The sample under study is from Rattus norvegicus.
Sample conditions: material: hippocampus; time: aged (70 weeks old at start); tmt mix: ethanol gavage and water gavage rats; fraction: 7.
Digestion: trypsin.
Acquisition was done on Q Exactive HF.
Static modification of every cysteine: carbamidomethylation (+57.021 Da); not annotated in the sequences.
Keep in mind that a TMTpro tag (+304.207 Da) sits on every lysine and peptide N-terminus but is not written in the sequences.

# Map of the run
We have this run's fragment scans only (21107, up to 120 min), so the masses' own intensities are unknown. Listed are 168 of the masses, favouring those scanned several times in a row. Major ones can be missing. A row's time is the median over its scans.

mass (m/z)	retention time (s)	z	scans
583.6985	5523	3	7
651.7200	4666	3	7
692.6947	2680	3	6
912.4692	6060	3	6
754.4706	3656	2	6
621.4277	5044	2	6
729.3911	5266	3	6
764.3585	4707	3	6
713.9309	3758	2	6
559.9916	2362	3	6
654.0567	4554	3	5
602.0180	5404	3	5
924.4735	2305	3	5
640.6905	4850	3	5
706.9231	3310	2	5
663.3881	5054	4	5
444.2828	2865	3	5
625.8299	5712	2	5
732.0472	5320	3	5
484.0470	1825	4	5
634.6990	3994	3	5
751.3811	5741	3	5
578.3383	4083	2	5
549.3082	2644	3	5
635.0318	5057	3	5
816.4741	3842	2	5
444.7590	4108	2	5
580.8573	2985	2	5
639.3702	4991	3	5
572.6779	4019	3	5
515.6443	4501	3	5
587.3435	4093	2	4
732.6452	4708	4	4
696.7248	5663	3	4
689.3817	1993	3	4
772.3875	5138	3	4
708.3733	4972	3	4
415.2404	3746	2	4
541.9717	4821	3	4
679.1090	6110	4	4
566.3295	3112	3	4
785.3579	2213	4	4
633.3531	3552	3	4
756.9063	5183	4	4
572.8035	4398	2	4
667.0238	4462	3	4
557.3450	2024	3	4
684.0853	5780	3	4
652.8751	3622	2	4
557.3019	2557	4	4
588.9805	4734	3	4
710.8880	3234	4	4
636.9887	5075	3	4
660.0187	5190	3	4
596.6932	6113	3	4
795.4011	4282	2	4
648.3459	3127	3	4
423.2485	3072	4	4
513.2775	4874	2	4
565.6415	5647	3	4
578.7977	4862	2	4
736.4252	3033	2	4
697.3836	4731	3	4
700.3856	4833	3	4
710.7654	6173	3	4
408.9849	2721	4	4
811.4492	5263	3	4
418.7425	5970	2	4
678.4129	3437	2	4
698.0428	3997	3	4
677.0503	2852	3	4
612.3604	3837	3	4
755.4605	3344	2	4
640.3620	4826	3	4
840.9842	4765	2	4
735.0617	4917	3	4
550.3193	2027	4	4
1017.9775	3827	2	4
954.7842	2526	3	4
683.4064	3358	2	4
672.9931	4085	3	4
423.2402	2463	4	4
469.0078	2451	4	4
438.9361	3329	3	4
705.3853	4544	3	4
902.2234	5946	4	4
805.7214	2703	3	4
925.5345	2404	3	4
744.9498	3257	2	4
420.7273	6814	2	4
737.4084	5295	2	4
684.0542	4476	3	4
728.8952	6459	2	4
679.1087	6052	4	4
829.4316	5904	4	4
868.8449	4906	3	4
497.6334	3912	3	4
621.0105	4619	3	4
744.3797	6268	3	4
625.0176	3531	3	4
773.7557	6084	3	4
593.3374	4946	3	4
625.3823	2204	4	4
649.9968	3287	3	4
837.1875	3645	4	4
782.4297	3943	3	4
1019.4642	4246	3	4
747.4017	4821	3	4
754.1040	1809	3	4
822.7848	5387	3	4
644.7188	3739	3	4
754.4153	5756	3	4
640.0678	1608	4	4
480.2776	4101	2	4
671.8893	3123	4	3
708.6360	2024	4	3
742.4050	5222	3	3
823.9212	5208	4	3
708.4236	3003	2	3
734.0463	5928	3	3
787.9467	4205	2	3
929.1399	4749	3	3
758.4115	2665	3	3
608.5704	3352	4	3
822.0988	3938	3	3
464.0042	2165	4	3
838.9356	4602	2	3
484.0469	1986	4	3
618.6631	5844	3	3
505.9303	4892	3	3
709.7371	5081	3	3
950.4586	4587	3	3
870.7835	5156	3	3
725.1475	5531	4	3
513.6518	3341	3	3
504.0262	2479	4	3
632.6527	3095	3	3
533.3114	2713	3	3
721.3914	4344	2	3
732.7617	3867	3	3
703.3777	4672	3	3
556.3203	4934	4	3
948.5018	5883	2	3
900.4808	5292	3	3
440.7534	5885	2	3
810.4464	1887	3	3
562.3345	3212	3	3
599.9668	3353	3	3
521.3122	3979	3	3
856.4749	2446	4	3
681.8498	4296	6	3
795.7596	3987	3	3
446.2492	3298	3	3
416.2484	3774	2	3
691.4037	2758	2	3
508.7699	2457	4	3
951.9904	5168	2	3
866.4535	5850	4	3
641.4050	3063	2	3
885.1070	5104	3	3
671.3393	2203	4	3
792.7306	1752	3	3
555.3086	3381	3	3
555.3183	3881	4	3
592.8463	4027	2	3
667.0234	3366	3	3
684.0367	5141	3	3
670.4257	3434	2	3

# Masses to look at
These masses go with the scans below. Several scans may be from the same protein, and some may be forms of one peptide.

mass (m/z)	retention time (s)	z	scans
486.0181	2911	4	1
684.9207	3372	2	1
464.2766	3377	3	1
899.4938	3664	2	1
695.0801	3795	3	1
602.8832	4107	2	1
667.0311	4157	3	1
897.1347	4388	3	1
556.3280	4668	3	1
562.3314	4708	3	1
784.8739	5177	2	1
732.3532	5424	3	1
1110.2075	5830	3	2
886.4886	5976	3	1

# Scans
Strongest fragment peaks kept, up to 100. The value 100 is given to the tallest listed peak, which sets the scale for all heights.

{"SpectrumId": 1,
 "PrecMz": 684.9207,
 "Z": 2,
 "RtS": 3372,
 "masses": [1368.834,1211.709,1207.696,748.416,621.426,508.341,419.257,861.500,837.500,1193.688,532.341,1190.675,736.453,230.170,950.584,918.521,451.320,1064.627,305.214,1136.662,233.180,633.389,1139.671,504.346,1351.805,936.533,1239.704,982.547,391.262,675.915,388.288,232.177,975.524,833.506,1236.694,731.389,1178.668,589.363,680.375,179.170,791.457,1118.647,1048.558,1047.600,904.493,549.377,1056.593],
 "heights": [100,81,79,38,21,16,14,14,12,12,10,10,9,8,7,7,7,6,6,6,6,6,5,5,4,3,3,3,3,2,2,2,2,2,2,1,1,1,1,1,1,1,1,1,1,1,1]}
Peak identities: 305.21 = intact tag, 391.26 = a1, 419.26 = b1, 451.32 = y1, 504.35 = a2, 508.34 = y2, 532.34 = b2, 621.43 = y3, 633.39 = b3, 675.92 = precursor-H2O++, 731.39 = b4-NH3, 736.45 = y4, 748.42 = b4, 833.51 = a5, 837.50 = y5, 861.50 = b5, 918.52 = b6, 950.58 = y6, 1368.83 = precursor
Plausible peptides:
#1 NLTDLGK | 99%

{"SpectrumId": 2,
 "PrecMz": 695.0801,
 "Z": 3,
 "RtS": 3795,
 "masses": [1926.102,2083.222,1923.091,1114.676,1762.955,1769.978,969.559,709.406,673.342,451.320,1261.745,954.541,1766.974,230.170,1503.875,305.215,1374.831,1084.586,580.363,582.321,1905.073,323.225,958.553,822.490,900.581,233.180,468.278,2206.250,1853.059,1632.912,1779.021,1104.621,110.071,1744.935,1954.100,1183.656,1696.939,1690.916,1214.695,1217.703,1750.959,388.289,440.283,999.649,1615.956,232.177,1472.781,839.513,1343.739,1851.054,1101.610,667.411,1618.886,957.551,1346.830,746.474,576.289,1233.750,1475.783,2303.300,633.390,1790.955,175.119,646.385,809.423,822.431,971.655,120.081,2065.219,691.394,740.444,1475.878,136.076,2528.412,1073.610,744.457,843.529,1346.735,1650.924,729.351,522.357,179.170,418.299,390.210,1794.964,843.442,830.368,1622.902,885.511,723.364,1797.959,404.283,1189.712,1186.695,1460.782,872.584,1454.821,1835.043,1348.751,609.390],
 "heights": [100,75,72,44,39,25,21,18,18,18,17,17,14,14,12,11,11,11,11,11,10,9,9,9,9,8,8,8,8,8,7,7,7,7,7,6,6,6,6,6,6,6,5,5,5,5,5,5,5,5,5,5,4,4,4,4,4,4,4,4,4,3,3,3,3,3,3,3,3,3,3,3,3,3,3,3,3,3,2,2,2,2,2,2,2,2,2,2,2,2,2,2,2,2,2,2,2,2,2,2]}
Peak identities: 120.08 = imm(F), 136.08 = imm(Y), 305.22 = intact tag, 440.28 = a1, 451.32 = y1, 468.28 = b1, 580.36 = y2, 691.39 = y3-H2O, 709.41 = y3, 822.49 = y4, 872.58 = a2, 900.58 = b2, 969.56 = y5, 971.66 = a3, 999.65 = b3, 1084.59 = y6, 1114.68 = b4, 1183.66 = y7, 1233.75 = a5, 1261.75 = b5, 1346.83 = a6, 1374.83 = b6, 1475.88 = a7, 1503.88 = b7, 1615.96 = y8, 1632.91 = b8, 2083.22 = precursor
Plausible peptides:
#1 YKVDFIEEK | 99%

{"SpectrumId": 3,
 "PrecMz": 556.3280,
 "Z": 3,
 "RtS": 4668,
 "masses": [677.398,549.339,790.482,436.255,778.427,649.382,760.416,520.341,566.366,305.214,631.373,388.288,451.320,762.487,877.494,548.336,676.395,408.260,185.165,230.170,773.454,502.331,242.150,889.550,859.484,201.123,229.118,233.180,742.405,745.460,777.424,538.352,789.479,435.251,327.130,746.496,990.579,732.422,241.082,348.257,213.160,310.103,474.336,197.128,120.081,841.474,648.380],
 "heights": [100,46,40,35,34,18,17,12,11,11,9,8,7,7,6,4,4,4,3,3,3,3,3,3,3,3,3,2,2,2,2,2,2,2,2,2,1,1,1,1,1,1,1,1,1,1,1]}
Peak identities: 185.17 = int LV-CO, 201.12 = int VE-CO, 213.16 = int LV, 229.12 = int VE, 242.15 = int LQ, 305.21 = intact tag, 408.26 = a1, 436.26 = b1, 451.32 = y1, 502.33 = y2-H2O, 520.34 = y2, 549.34 = b2, 631.37 = y3-H2O, 649.38 = y3, 677.40 = b3, 760.42 = y4-H2O, 762.49 = a4, 773.45 = b4-NH3, 778.43 = y4, 790.48 = b4, 859.48 = y5-H2O, 877.49 = y5, 889.55 = b5, 990.58 = y6
Plausible peptides:
#1 MLQLVEES(-h2o)K | 85%

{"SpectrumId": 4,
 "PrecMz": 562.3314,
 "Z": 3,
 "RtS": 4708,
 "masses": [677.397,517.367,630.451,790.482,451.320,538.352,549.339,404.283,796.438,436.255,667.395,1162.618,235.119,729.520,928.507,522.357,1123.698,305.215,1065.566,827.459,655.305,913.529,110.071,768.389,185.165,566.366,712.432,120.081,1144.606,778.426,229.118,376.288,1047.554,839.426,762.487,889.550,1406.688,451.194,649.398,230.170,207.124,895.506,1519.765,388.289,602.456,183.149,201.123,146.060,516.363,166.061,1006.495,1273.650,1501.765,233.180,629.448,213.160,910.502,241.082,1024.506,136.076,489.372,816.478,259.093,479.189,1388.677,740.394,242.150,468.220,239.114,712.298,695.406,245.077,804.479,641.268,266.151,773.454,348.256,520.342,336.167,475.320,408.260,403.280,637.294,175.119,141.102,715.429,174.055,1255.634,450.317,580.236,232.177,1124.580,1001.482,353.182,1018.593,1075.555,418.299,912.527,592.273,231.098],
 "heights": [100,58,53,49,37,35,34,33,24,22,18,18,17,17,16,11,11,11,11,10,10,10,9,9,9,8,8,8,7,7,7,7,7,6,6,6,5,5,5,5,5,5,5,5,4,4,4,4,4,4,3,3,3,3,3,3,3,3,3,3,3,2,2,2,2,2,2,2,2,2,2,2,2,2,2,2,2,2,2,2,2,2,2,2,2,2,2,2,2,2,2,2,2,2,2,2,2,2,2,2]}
Relative to scan 3, the neutral mass is about 18.01 Da heavier. Shared peaks include scan 3's b1, b2, b3, b4, b5 and y1. Shifted by that mass: scan 3's y2 to 538.35, y3 to 667.40, y4 to 796.44, y5 to 895.51.
Peak identities: 305.22 = intact tag, 408.26 = a1, 436.26 = b1, 451.32 = y1, 520.34 = y2-H2O, 538.35 = y2, 549.34 = b2, 649.40 = a3, 667.40 = y3, 677.40 = b3, 762.49 = a4, 773.45 = b4-NH3, 778.43 = y4-H2O, 790.48 = b4, 796.44 = y4, 889.55 = b5, 895.51 = y5, 1018.59 = b6
Plausible peptides:
#1 MLQLVEESK | 99%

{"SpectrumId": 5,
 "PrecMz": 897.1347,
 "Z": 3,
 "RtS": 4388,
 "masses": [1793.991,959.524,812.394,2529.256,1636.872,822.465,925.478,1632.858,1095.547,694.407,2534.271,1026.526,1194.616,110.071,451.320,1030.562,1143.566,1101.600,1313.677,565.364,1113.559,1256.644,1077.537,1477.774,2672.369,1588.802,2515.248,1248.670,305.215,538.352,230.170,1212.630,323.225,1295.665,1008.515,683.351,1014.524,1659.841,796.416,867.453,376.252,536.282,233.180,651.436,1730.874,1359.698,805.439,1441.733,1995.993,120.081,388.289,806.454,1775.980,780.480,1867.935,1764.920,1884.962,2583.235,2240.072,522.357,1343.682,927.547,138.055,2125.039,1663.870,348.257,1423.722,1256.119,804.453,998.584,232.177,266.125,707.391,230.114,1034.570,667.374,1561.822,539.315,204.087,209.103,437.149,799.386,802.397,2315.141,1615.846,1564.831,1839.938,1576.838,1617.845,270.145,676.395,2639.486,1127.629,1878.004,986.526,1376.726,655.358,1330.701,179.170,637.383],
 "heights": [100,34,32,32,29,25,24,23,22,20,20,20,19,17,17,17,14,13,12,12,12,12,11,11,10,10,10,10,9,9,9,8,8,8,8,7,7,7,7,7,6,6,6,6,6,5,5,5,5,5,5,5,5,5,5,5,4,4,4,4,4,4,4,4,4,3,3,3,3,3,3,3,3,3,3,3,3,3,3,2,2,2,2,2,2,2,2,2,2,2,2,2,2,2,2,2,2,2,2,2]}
Peak identities: 110.07 = imm(H), 120.08 = imm(F), 209.10 = int AH, 230.11 = int TQ, 266.13 = int HQ, 305.22 = intact tag, 348.26 = a1, 376.25 = b1, 437.15 = int CFE, 451.32 = y1, 536.28 = b2, 565.36 = y2, 655.36 = a3, 676.40 = y3-H2O, 683.35 = b3, 694.41 = y3, 804.45 = y4-H2O, 805.44 = y4-NH3, 812.39 = b4, 822.47 = y4, 925.48 = b5, 959.52 = y5, 1008.52 = b6-H2O, 1026.53 = b6, 1030.56 = y6, 1095.55 = b7-H2O, 1101.60 = y7, 1113.56 = b7, 1194.62 = b8-H2O, 1212.63 = b8, 1248.67 = y8, 1295.67 = b9-H2O, 1313.68 = b9, 1359.70 = y9-NH3, 1376.73 = y9, 1423.72 = b10-H2O, 1441.73 = b10, 1477.77 = y10, 1576.84 = y11, 1588.80 = b11, 1659.84 = b12, 1663.87 = y12, 1730.87 = b13, 1764.92 = y13, 1839.94 = a14, 1867.94 = b14, 1878.00 = y14, 1995.99 = b15, 2125.04 = b16
Plausible peptides:
#1 ACFELTSVTQFAAHQENK | 99%

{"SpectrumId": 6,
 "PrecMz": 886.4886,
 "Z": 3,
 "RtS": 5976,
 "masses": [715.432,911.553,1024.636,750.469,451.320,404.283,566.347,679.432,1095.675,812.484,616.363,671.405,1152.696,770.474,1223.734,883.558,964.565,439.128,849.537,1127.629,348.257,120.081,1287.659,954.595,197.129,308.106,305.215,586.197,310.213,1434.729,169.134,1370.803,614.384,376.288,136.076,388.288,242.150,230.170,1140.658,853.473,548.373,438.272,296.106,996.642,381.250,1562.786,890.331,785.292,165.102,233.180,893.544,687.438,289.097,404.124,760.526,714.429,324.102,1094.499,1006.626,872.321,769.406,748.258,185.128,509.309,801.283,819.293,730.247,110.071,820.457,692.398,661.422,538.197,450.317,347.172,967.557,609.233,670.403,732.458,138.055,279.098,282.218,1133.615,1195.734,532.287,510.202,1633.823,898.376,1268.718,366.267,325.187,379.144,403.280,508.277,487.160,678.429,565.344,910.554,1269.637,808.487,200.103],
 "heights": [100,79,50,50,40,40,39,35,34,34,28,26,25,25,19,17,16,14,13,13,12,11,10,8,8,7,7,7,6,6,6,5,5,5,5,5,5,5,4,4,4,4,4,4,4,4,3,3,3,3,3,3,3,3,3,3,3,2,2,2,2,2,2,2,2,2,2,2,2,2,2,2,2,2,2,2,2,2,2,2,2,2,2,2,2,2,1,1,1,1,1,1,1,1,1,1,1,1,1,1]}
Peak identities: 120.08 = imm(F), 136.08 = imm(Y), 169.13 = int VP-CO, 185.13 = int IA, 197.13 = int VP, 200.10 = int AGA, 242.15 = int IAG, 279.10 = int YD, 296.11 = int CY-CO, 305.22 = intact tag, 308.11 = int FC, 310.21 = int PVI, 324.10 = int CY, 347.17 = int AGAF, 376.29 = a1, 379.14 = int AFC, 381.25 = int PVIA, 404.28 = b1, 438.27 = int PVIAG, 439.13 = int CYD, 451.32 = y1, 508.28 = int PDVPV, 509.31 = int PVIAGA, 538.20 = int CYDV, 566.35 = y2, 586.20 = int FCYD, 616.36 = b3, 661.42 = y3-H2O, 679.43 = y3, 687.44 = a4, 715.43 = b4, 732.46 = y4-H2O, 750.47 = y4, 812.48 = b5, 849.54 = y5, 883.56 = a6, 893.54 = b6-H2O, 911.55 = b6, 964.57 = y6, 996.64 = a7, 1006.63 = b7-H2O, 1024.64 = b7, 1095.68 = b8, 1127.63 = y7, 1152.70 = b9, 1195.73 = a10, 1223.73 = b10, 1269.64 = y8-H2O, 1287.66 = y8, 1370.80 = b11, 1434.73 = y9, 1562.79 = y11, 1633.82 = y12
Plausible peptides:
#1 VPDVPVIAGAFCYDVALDK | 99%

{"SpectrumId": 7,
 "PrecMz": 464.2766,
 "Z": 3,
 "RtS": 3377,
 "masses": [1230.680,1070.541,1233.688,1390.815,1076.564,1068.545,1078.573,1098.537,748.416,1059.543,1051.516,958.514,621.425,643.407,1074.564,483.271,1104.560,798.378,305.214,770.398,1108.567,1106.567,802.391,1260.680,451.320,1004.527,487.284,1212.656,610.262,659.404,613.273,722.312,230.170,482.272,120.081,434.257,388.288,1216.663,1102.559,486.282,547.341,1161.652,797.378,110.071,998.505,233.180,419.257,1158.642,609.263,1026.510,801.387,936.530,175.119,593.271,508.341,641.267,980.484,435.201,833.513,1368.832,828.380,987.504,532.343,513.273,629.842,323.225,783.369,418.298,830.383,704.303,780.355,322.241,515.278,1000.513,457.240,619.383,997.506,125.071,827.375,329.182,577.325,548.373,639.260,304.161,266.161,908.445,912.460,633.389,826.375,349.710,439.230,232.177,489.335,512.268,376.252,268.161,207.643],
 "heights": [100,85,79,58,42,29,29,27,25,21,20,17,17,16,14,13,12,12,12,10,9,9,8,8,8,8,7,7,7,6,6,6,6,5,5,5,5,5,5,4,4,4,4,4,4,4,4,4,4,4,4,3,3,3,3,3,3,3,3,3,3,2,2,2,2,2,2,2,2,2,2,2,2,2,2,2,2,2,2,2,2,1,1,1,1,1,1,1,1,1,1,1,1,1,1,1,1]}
Peak identities: 305.21 = intact tag, 419.26 = b1, 451.32 = y1, 508.34 = y2, 532.34 = b2, 621.43 = y3, 633.39 = b3, 770.40 = b4, 1390.82 = precursor
Plausible peptides:
#1 NLTDLGK, carrying a sodium ion in place of a proton (+21.982 Da) at an undetermined site | 40%

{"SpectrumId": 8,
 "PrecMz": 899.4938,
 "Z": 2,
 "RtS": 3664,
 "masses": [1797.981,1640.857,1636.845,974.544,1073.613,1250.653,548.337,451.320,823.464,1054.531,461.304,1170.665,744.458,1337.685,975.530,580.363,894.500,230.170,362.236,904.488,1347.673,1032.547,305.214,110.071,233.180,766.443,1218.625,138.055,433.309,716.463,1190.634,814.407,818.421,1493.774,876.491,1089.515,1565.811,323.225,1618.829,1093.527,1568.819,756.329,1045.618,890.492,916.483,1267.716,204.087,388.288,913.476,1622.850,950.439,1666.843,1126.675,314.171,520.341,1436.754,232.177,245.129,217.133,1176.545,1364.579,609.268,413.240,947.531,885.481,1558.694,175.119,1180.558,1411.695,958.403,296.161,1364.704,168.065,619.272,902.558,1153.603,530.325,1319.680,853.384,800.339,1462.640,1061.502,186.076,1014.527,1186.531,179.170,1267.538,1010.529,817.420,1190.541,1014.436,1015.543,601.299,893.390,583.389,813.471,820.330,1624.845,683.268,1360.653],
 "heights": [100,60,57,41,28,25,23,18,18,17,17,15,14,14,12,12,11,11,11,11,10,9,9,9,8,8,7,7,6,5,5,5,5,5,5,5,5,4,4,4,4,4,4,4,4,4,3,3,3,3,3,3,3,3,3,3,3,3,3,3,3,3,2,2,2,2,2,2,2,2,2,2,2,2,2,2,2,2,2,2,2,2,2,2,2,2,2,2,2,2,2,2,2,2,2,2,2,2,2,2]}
Peak identities: 305.21 = intact tag, 362.24 = b1, 433.31 = a2, 451.32 = y1, 461.30 = b2, 520.34 = a3, 530.33 = b3-H2O, 548.34 = b3, 580.36 = y2, 716.46 = a5, 744.46 = b5, 766.44 = y3, 823.46 = y4, 876.49 = y5-H2O, 890.49 = precursor-H2O++, 894.50 = y5, 904.49 = b6, 947.53 = a7, 975.53 = b7, 1032.55 = b8, 1054.53 = y6, 1153.60 = y7, 1190.63 = a9, 1218.63 = b9, 1250.65 = y8, 1319.68 = y9-H2O, 1337.69 = y9, 1347.67 = b10, 1436.75 = y10, 1797.98 = precursor
Plausible peptides:
#1 GVSPVCAGWEK | 99%

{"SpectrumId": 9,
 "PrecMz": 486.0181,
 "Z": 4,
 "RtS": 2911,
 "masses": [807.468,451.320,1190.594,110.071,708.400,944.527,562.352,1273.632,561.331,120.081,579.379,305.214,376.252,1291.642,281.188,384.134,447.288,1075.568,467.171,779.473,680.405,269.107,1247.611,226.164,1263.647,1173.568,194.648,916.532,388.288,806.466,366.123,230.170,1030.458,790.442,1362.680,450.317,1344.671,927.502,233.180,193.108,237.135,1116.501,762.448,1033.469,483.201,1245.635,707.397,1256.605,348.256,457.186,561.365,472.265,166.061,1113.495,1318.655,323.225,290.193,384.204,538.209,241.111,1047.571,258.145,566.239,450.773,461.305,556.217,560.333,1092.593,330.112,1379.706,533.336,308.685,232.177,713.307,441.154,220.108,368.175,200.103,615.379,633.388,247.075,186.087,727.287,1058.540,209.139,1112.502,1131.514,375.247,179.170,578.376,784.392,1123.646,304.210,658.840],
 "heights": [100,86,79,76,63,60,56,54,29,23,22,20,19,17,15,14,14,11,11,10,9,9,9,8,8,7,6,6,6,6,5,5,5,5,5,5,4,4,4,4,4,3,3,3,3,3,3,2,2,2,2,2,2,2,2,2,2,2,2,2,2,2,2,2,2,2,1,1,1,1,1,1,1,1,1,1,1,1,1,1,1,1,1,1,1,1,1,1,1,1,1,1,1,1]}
Peak identities: 110.07 = imm(H), 120.08 = imm(F), 186.09 = int AN, 200.10 = int AQ, 209.14 = int VH-CO, 226.16 = y1++, 237.14 = int VH, 241.11 = int HM-CO, 247.08 = int MD, 269.11 = int HM, 290.19 = y2++, 305.21 = intact tag, 348.26 = a1, 368.18 = int VHM, 376.25 = b1, 384.13 = int HMD, 384.20 = int FVH, 447.29 = b2, 451.32 = y1, 483.20 = int VHMD, 533.34 = a3, 561.33 = b3, 561.37 = y2-H2O, 562.35 = y2-NH3, 579.38 = y2, 633.39 = y3-NH3, 680.41 = a4, 708.40 = b4, 779.47 = a5, 790.44 = b5-NH3, 807.47 = b5, 916.53 = a6, 927.50 = b6-NH3, 944.53 = b6, 1047.57 = a7, 1058.54 = b7-NH3, 1075.57 = b7, 1173.57 = b8-NH3, 1190.59 = b8, 1263.65 = a9, 1273.63 = b9-H2O, 1291.64 = b9, 1344.67 = b10-H2O, 1362.68 = b10
Plausible peptides:
#1 AANFVHMDTAQK | 99%

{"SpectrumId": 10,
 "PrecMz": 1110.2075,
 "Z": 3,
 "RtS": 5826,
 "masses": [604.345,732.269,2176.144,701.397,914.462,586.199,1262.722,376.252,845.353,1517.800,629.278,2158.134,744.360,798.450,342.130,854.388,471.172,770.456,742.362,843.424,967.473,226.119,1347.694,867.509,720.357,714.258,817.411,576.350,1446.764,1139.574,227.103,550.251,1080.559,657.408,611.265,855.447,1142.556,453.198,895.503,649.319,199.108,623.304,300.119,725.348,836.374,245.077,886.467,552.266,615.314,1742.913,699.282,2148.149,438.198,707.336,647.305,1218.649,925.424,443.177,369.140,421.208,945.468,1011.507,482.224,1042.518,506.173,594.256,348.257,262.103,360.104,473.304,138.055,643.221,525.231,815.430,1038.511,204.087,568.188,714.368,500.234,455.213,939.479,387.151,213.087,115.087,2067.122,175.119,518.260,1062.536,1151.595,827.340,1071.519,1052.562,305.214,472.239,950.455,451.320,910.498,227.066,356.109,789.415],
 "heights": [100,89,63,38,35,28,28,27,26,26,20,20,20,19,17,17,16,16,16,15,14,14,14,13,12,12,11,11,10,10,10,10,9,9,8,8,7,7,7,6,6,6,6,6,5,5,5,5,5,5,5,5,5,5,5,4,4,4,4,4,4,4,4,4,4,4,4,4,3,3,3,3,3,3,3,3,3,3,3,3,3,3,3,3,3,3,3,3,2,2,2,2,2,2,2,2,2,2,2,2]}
Peak identities: 262.10 = y3, 300.12 = int PDS, 305.21 = intact tag, 342.13 = int PED, 348.26 = a1, 360.10 = int DED, 376.25 = b1, 387.15 = int PDSS, 421.21 = int PPPE, 438.20 = int PQPD, 453.20 = int PPEE, 455.21 = int PEEV, 471.17 = int PEDE, 473.30 = b2, 500.23 = int PDSSL, 506.17 = y5, 518.26 = int PPPPE, 525.23 = int PQPDS, 550.25 = int PPPEE, 552.27 = int PPEEV, 576.35 = a3, 586.20 = int PEDED, 604.35 = b3, 615.31 = int PPPPPE, 623.30 = int PPEEVA, 629.28 = int PDSSLE, 643.22 = int PEDEDG, 647.31 = int PPPPEE, 649.32 = int PPPEEV, 701.40 = b4, 714.26 = y7-H2O, 732.27 = y7, 770.46 = a5, 798.45 = b5, 827.34 = y8-H2O, 845.35 = y8, 867.51 = a6, 895.50 = b6, 1218.65 = b9, 1347.69 = b10, 1446.76 = b11, 1517.80 = b12, 1742.91 = b14
Plausible peptides:
#1 APMPPPPPEEVAPQPDSSLEILPEDEDGA | 99%

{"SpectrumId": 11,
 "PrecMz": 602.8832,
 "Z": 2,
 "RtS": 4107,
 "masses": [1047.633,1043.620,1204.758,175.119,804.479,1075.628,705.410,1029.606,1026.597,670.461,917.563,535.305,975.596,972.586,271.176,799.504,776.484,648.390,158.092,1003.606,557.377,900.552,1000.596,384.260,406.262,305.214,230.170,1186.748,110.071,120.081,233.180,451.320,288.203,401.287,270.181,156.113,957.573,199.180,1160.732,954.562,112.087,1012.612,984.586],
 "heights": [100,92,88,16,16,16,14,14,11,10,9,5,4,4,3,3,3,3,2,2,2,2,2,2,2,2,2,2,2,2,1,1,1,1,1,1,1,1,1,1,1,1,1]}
Peak identities: 112.09 = imm(R-NH3), 158.09 = y1-NH3, 175.12 = y1, 270.18 = int IGV, 271.18 = y2-NH3, 288.20 = y2, 305.21 = intact tag, 384.26 = y3-NH3, 401.29 = y3, 406.26 = b1, 535.31 = b2, 557.38 = y5, 648.39 = b3, 670.46 = y6, 705.41 = b4, 776.48 = a5, 799.50 = y7, 804.48 = b5, 917.56 = b6, 1204.76 = precursor
Plausible peptides:
#1 TEIGVLLR | 99%

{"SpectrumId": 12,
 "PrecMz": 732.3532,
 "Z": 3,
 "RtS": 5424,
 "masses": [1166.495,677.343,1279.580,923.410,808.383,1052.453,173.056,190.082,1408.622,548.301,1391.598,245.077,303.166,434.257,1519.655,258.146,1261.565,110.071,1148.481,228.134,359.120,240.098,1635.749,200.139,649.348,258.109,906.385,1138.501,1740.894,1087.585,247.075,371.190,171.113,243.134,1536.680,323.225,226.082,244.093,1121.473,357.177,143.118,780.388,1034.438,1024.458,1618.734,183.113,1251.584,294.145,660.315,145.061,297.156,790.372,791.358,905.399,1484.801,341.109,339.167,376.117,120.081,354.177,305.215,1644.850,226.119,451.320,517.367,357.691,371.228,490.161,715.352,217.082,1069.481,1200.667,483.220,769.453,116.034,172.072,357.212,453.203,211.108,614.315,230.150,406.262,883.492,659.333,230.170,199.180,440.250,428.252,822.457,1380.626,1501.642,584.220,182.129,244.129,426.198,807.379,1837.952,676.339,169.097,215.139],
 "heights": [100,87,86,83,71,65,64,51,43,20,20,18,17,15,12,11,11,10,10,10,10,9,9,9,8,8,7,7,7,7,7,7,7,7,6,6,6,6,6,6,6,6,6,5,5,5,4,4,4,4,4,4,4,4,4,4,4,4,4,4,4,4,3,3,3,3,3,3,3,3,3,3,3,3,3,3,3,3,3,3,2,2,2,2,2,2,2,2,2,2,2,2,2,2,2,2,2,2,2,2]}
Peak identities: 116.03 = y1-NH3, 143.12 = int GI-CO, 145.06 = int SG, 171.11 = int GI, 172.07 = y2-H2O, 173.06 = y2-NH3, 190.08 = y2, 200.14 = int NL-CO, 215.14 = int LE-CO, 217.08 = int DE-CO, 226.08 = int NE-H2O, 226.12 = int VSG-H2O, 228.13 = int NL, 240.10 = int EQ-H2O, 243.13 = int LE, 244.09 = int NE, 244.13 = int VSG, 245.08 = int DE, 247.08 = int MD, 258.11 = int EQ, 258.15 = int SGI, 303.17 = y3, 305.22 = intact tag, 339.17 = int ENL-H2O, 341.11 = int DEN-H2O, 357.18 = int ENL, 357.21 = int VSGI, 359.12 = int DEN, 371.19 = int LEQ, 371.23 = int SGII, 376.12 = int EMD, 406.26 = a1, 434.26 = b1, 490.16 = int NEMD, 548.30 = b2, 649.35 = a3, 659.33 = b3-H2O, 660.32 = b3-NH3, 677.34 = b3, 780.39 = a4, 790.37 = b4-H2O, 791.36 = b4-NH3, 808.38 = b4, 905.40 = b5-H2O, 906.39 = b5-NH3, 923.41 = b5, 1024.46 = a6, 1034.44 = b6-H2O, 1052.45 = b6, 1138.50 = a7, 1148.48 = b7-H2O, 1166.50 = b7, 1251.58 = a8, 1261.57 = b8-H2O, 1279.58 = b8, 1380.63 = a9, 1391.60 = b9-NH3, 1408.62 = b9, 1519.66 = b10-NH3, 1536.68 = b10, 1618.73 = b11-NH3, 1635.75 = b11
Plausible peptides:
#1 ENEMDENLEQVSGIIGN | 99%

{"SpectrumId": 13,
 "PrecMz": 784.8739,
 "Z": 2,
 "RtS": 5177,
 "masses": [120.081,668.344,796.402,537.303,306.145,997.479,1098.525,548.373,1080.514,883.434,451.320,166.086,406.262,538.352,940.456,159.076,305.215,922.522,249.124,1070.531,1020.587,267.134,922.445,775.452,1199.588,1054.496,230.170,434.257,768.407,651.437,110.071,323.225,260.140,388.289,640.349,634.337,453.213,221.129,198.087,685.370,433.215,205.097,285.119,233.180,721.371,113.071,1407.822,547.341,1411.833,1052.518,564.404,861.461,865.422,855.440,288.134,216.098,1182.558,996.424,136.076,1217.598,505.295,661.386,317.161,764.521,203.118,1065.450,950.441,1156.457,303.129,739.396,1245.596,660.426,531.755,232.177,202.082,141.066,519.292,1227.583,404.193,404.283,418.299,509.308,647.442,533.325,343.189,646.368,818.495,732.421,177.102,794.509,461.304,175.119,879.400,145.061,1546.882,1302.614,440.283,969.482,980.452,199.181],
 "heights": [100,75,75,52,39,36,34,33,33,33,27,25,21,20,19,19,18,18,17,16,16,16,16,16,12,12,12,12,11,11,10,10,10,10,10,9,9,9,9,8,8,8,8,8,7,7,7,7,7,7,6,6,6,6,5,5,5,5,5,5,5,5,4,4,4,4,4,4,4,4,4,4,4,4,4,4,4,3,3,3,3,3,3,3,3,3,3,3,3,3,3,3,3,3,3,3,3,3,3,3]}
Peak identities: 120.08 = imm(F), 141.07 = int GT-H2O, 145.06 = int SG, 159.08 = int GT, 166.09 = y1, 177.10 = int FG-CO, 198.09 = int QS-H2O, 202.08 = int SGG, 205.10 = int FG, 216.10 = int QS, 249.12 = y2-H2O, 267.13 = y2, 303.13 = int SGGT, 305.22 = intact tag, 306.15 = y3-H2O, 406.26 = b1, 453.21 = y4-H2O, 509.31 = a2, 519.29 = b2-H2O, 537.30 = b2, 640.35 = a3, 668.34 = b3, 768.41 = a4, 796.40 = b4, 855.44 = a5, 865.42 = b5-H2O, 883.43 = b5, 922.45 = b6-H2O, 940.46 = b6, 969.48 = a7, 980.45 = b7-NH3, 997.48 = b7, 1070.53 = a8, 1080.51 = b8-H2O, 1098.53 = b8, 1217.60 = a9, 1227.58 = b9-H2O, 1245.60 = b9, 1302.61 = b10
Plausible peptides:
#1 TMMQSGGTFGTF | 99%

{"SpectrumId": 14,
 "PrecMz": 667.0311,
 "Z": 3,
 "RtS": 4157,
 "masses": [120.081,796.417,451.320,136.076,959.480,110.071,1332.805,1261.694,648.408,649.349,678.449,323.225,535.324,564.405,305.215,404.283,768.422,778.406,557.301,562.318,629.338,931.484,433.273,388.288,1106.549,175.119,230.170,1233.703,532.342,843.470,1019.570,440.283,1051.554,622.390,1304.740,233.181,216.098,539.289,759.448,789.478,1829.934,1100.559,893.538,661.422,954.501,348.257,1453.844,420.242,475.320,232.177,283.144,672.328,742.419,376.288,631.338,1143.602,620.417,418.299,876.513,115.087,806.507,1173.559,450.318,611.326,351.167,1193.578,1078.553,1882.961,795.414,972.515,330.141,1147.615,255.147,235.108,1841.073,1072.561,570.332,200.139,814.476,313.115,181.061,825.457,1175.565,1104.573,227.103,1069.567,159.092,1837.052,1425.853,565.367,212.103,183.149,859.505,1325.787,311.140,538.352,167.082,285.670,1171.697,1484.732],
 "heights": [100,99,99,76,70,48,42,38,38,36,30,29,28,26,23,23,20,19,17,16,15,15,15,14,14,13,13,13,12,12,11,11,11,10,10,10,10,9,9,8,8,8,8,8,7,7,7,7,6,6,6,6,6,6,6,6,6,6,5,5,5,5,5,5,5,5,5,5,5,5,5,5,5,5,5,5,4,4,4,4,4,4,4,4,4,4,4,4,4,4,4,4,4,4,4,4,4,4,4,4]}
Peak identities: 120.08 = imm(F), 136.08 = imm(Y), 216.10 = int SQ, 235.11 = int SF, 283.14 = int FY-CO, 305.22 = intact tag, 311.14 = int FY, 330.14 = int SQN, 433.27 = b1, 451.32 = y1, 562.32 = b2, 564.41 = y2, 631.34 = b3-H2O, 649.35 = b3, 661.42 = y3-NH3, 678.45 = y3, 768.42 = a4, 778.41 = b4-H2O, 789.48 = y4-NH3, 796.42 = b4, 806.51 = y4, 876.51 = y5-NH3, 893.54 = y5, 931.48 = a5, 959.48 = b5, 1078.55 = a6, 1106.55 = b6, 1175.57 = b7-H2O, 1193.58 = b7
Plausible peptides:
#1 QESFYFSQNIK | 99%

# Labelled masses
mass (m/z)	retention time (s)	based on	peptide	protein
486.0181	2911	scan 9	AANFVHMDTAQK	Camk4
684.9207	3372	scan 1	NLTDLGK	Snap25
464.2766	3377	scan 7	NLTDLGK plus a sodium ion in place of a proton (+21.982 Da), site not determined (only a guess)	Snap25, if the peptide is right
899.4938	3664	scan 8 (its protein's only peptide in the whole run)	GVSPVCAGWEK	Cmc4 (rests on one peptide)
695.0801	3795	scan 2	YKVDFIEEK	Mrpl39
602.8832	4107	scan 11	TEIGVLLR	Camk4
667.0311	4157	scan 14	QESFYFSQNIK	Appl2
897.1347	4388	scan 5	ACFELTSVTQFAAHQENK	Appl2
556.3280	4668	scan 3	MLQLVEES(-h2o)K	Snap25
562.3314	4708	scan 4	MLQLVEESK	Snap25
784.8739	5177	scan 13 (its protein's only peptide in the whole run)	TMMQSGGTFGTF	Romo1 (rests on one peptide)
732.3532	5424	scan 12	ENEMDENLEQVSGIIGN	Snap25
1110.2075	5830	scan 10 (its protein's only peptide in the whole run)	APMPPPPPEEVAPQPDSSLEILPEDEDGA	Tbc1d17 (rests on one peptide)
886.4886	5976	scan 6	VPDVPVIAGAFCYDVALDK	Mrpl39

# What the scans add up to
- Scans 1, 3, 4 and 12: 3 peptides of Synaptosomal-associated protein 25 (Snap25, P60881). These scans cover residues 32-40, 77-83 and 143-159 of its 206 residues. Scan 7 may belong here too.
- Scans 2 and 6: 2 peptides of Mitochondrial ribosomal protein L39 (Mrpl39, A0A8I6A9P7). These scans cover residues 166-184 and 232-240 of its 338 residues.
- Scans 5 and 14: 2 peptides of DCC-interacting protein 13-beta (Appl2, B4F779). These scans cover residues 408-418 and 554-571 of its 662 residues.
- Scans 9 and 11: 2 peptides of Calcium/calmodulin-dependent protein kinase type IV (Camk4, P13234). These scans cover residues 84-91 and 300-311 of its 474 residues.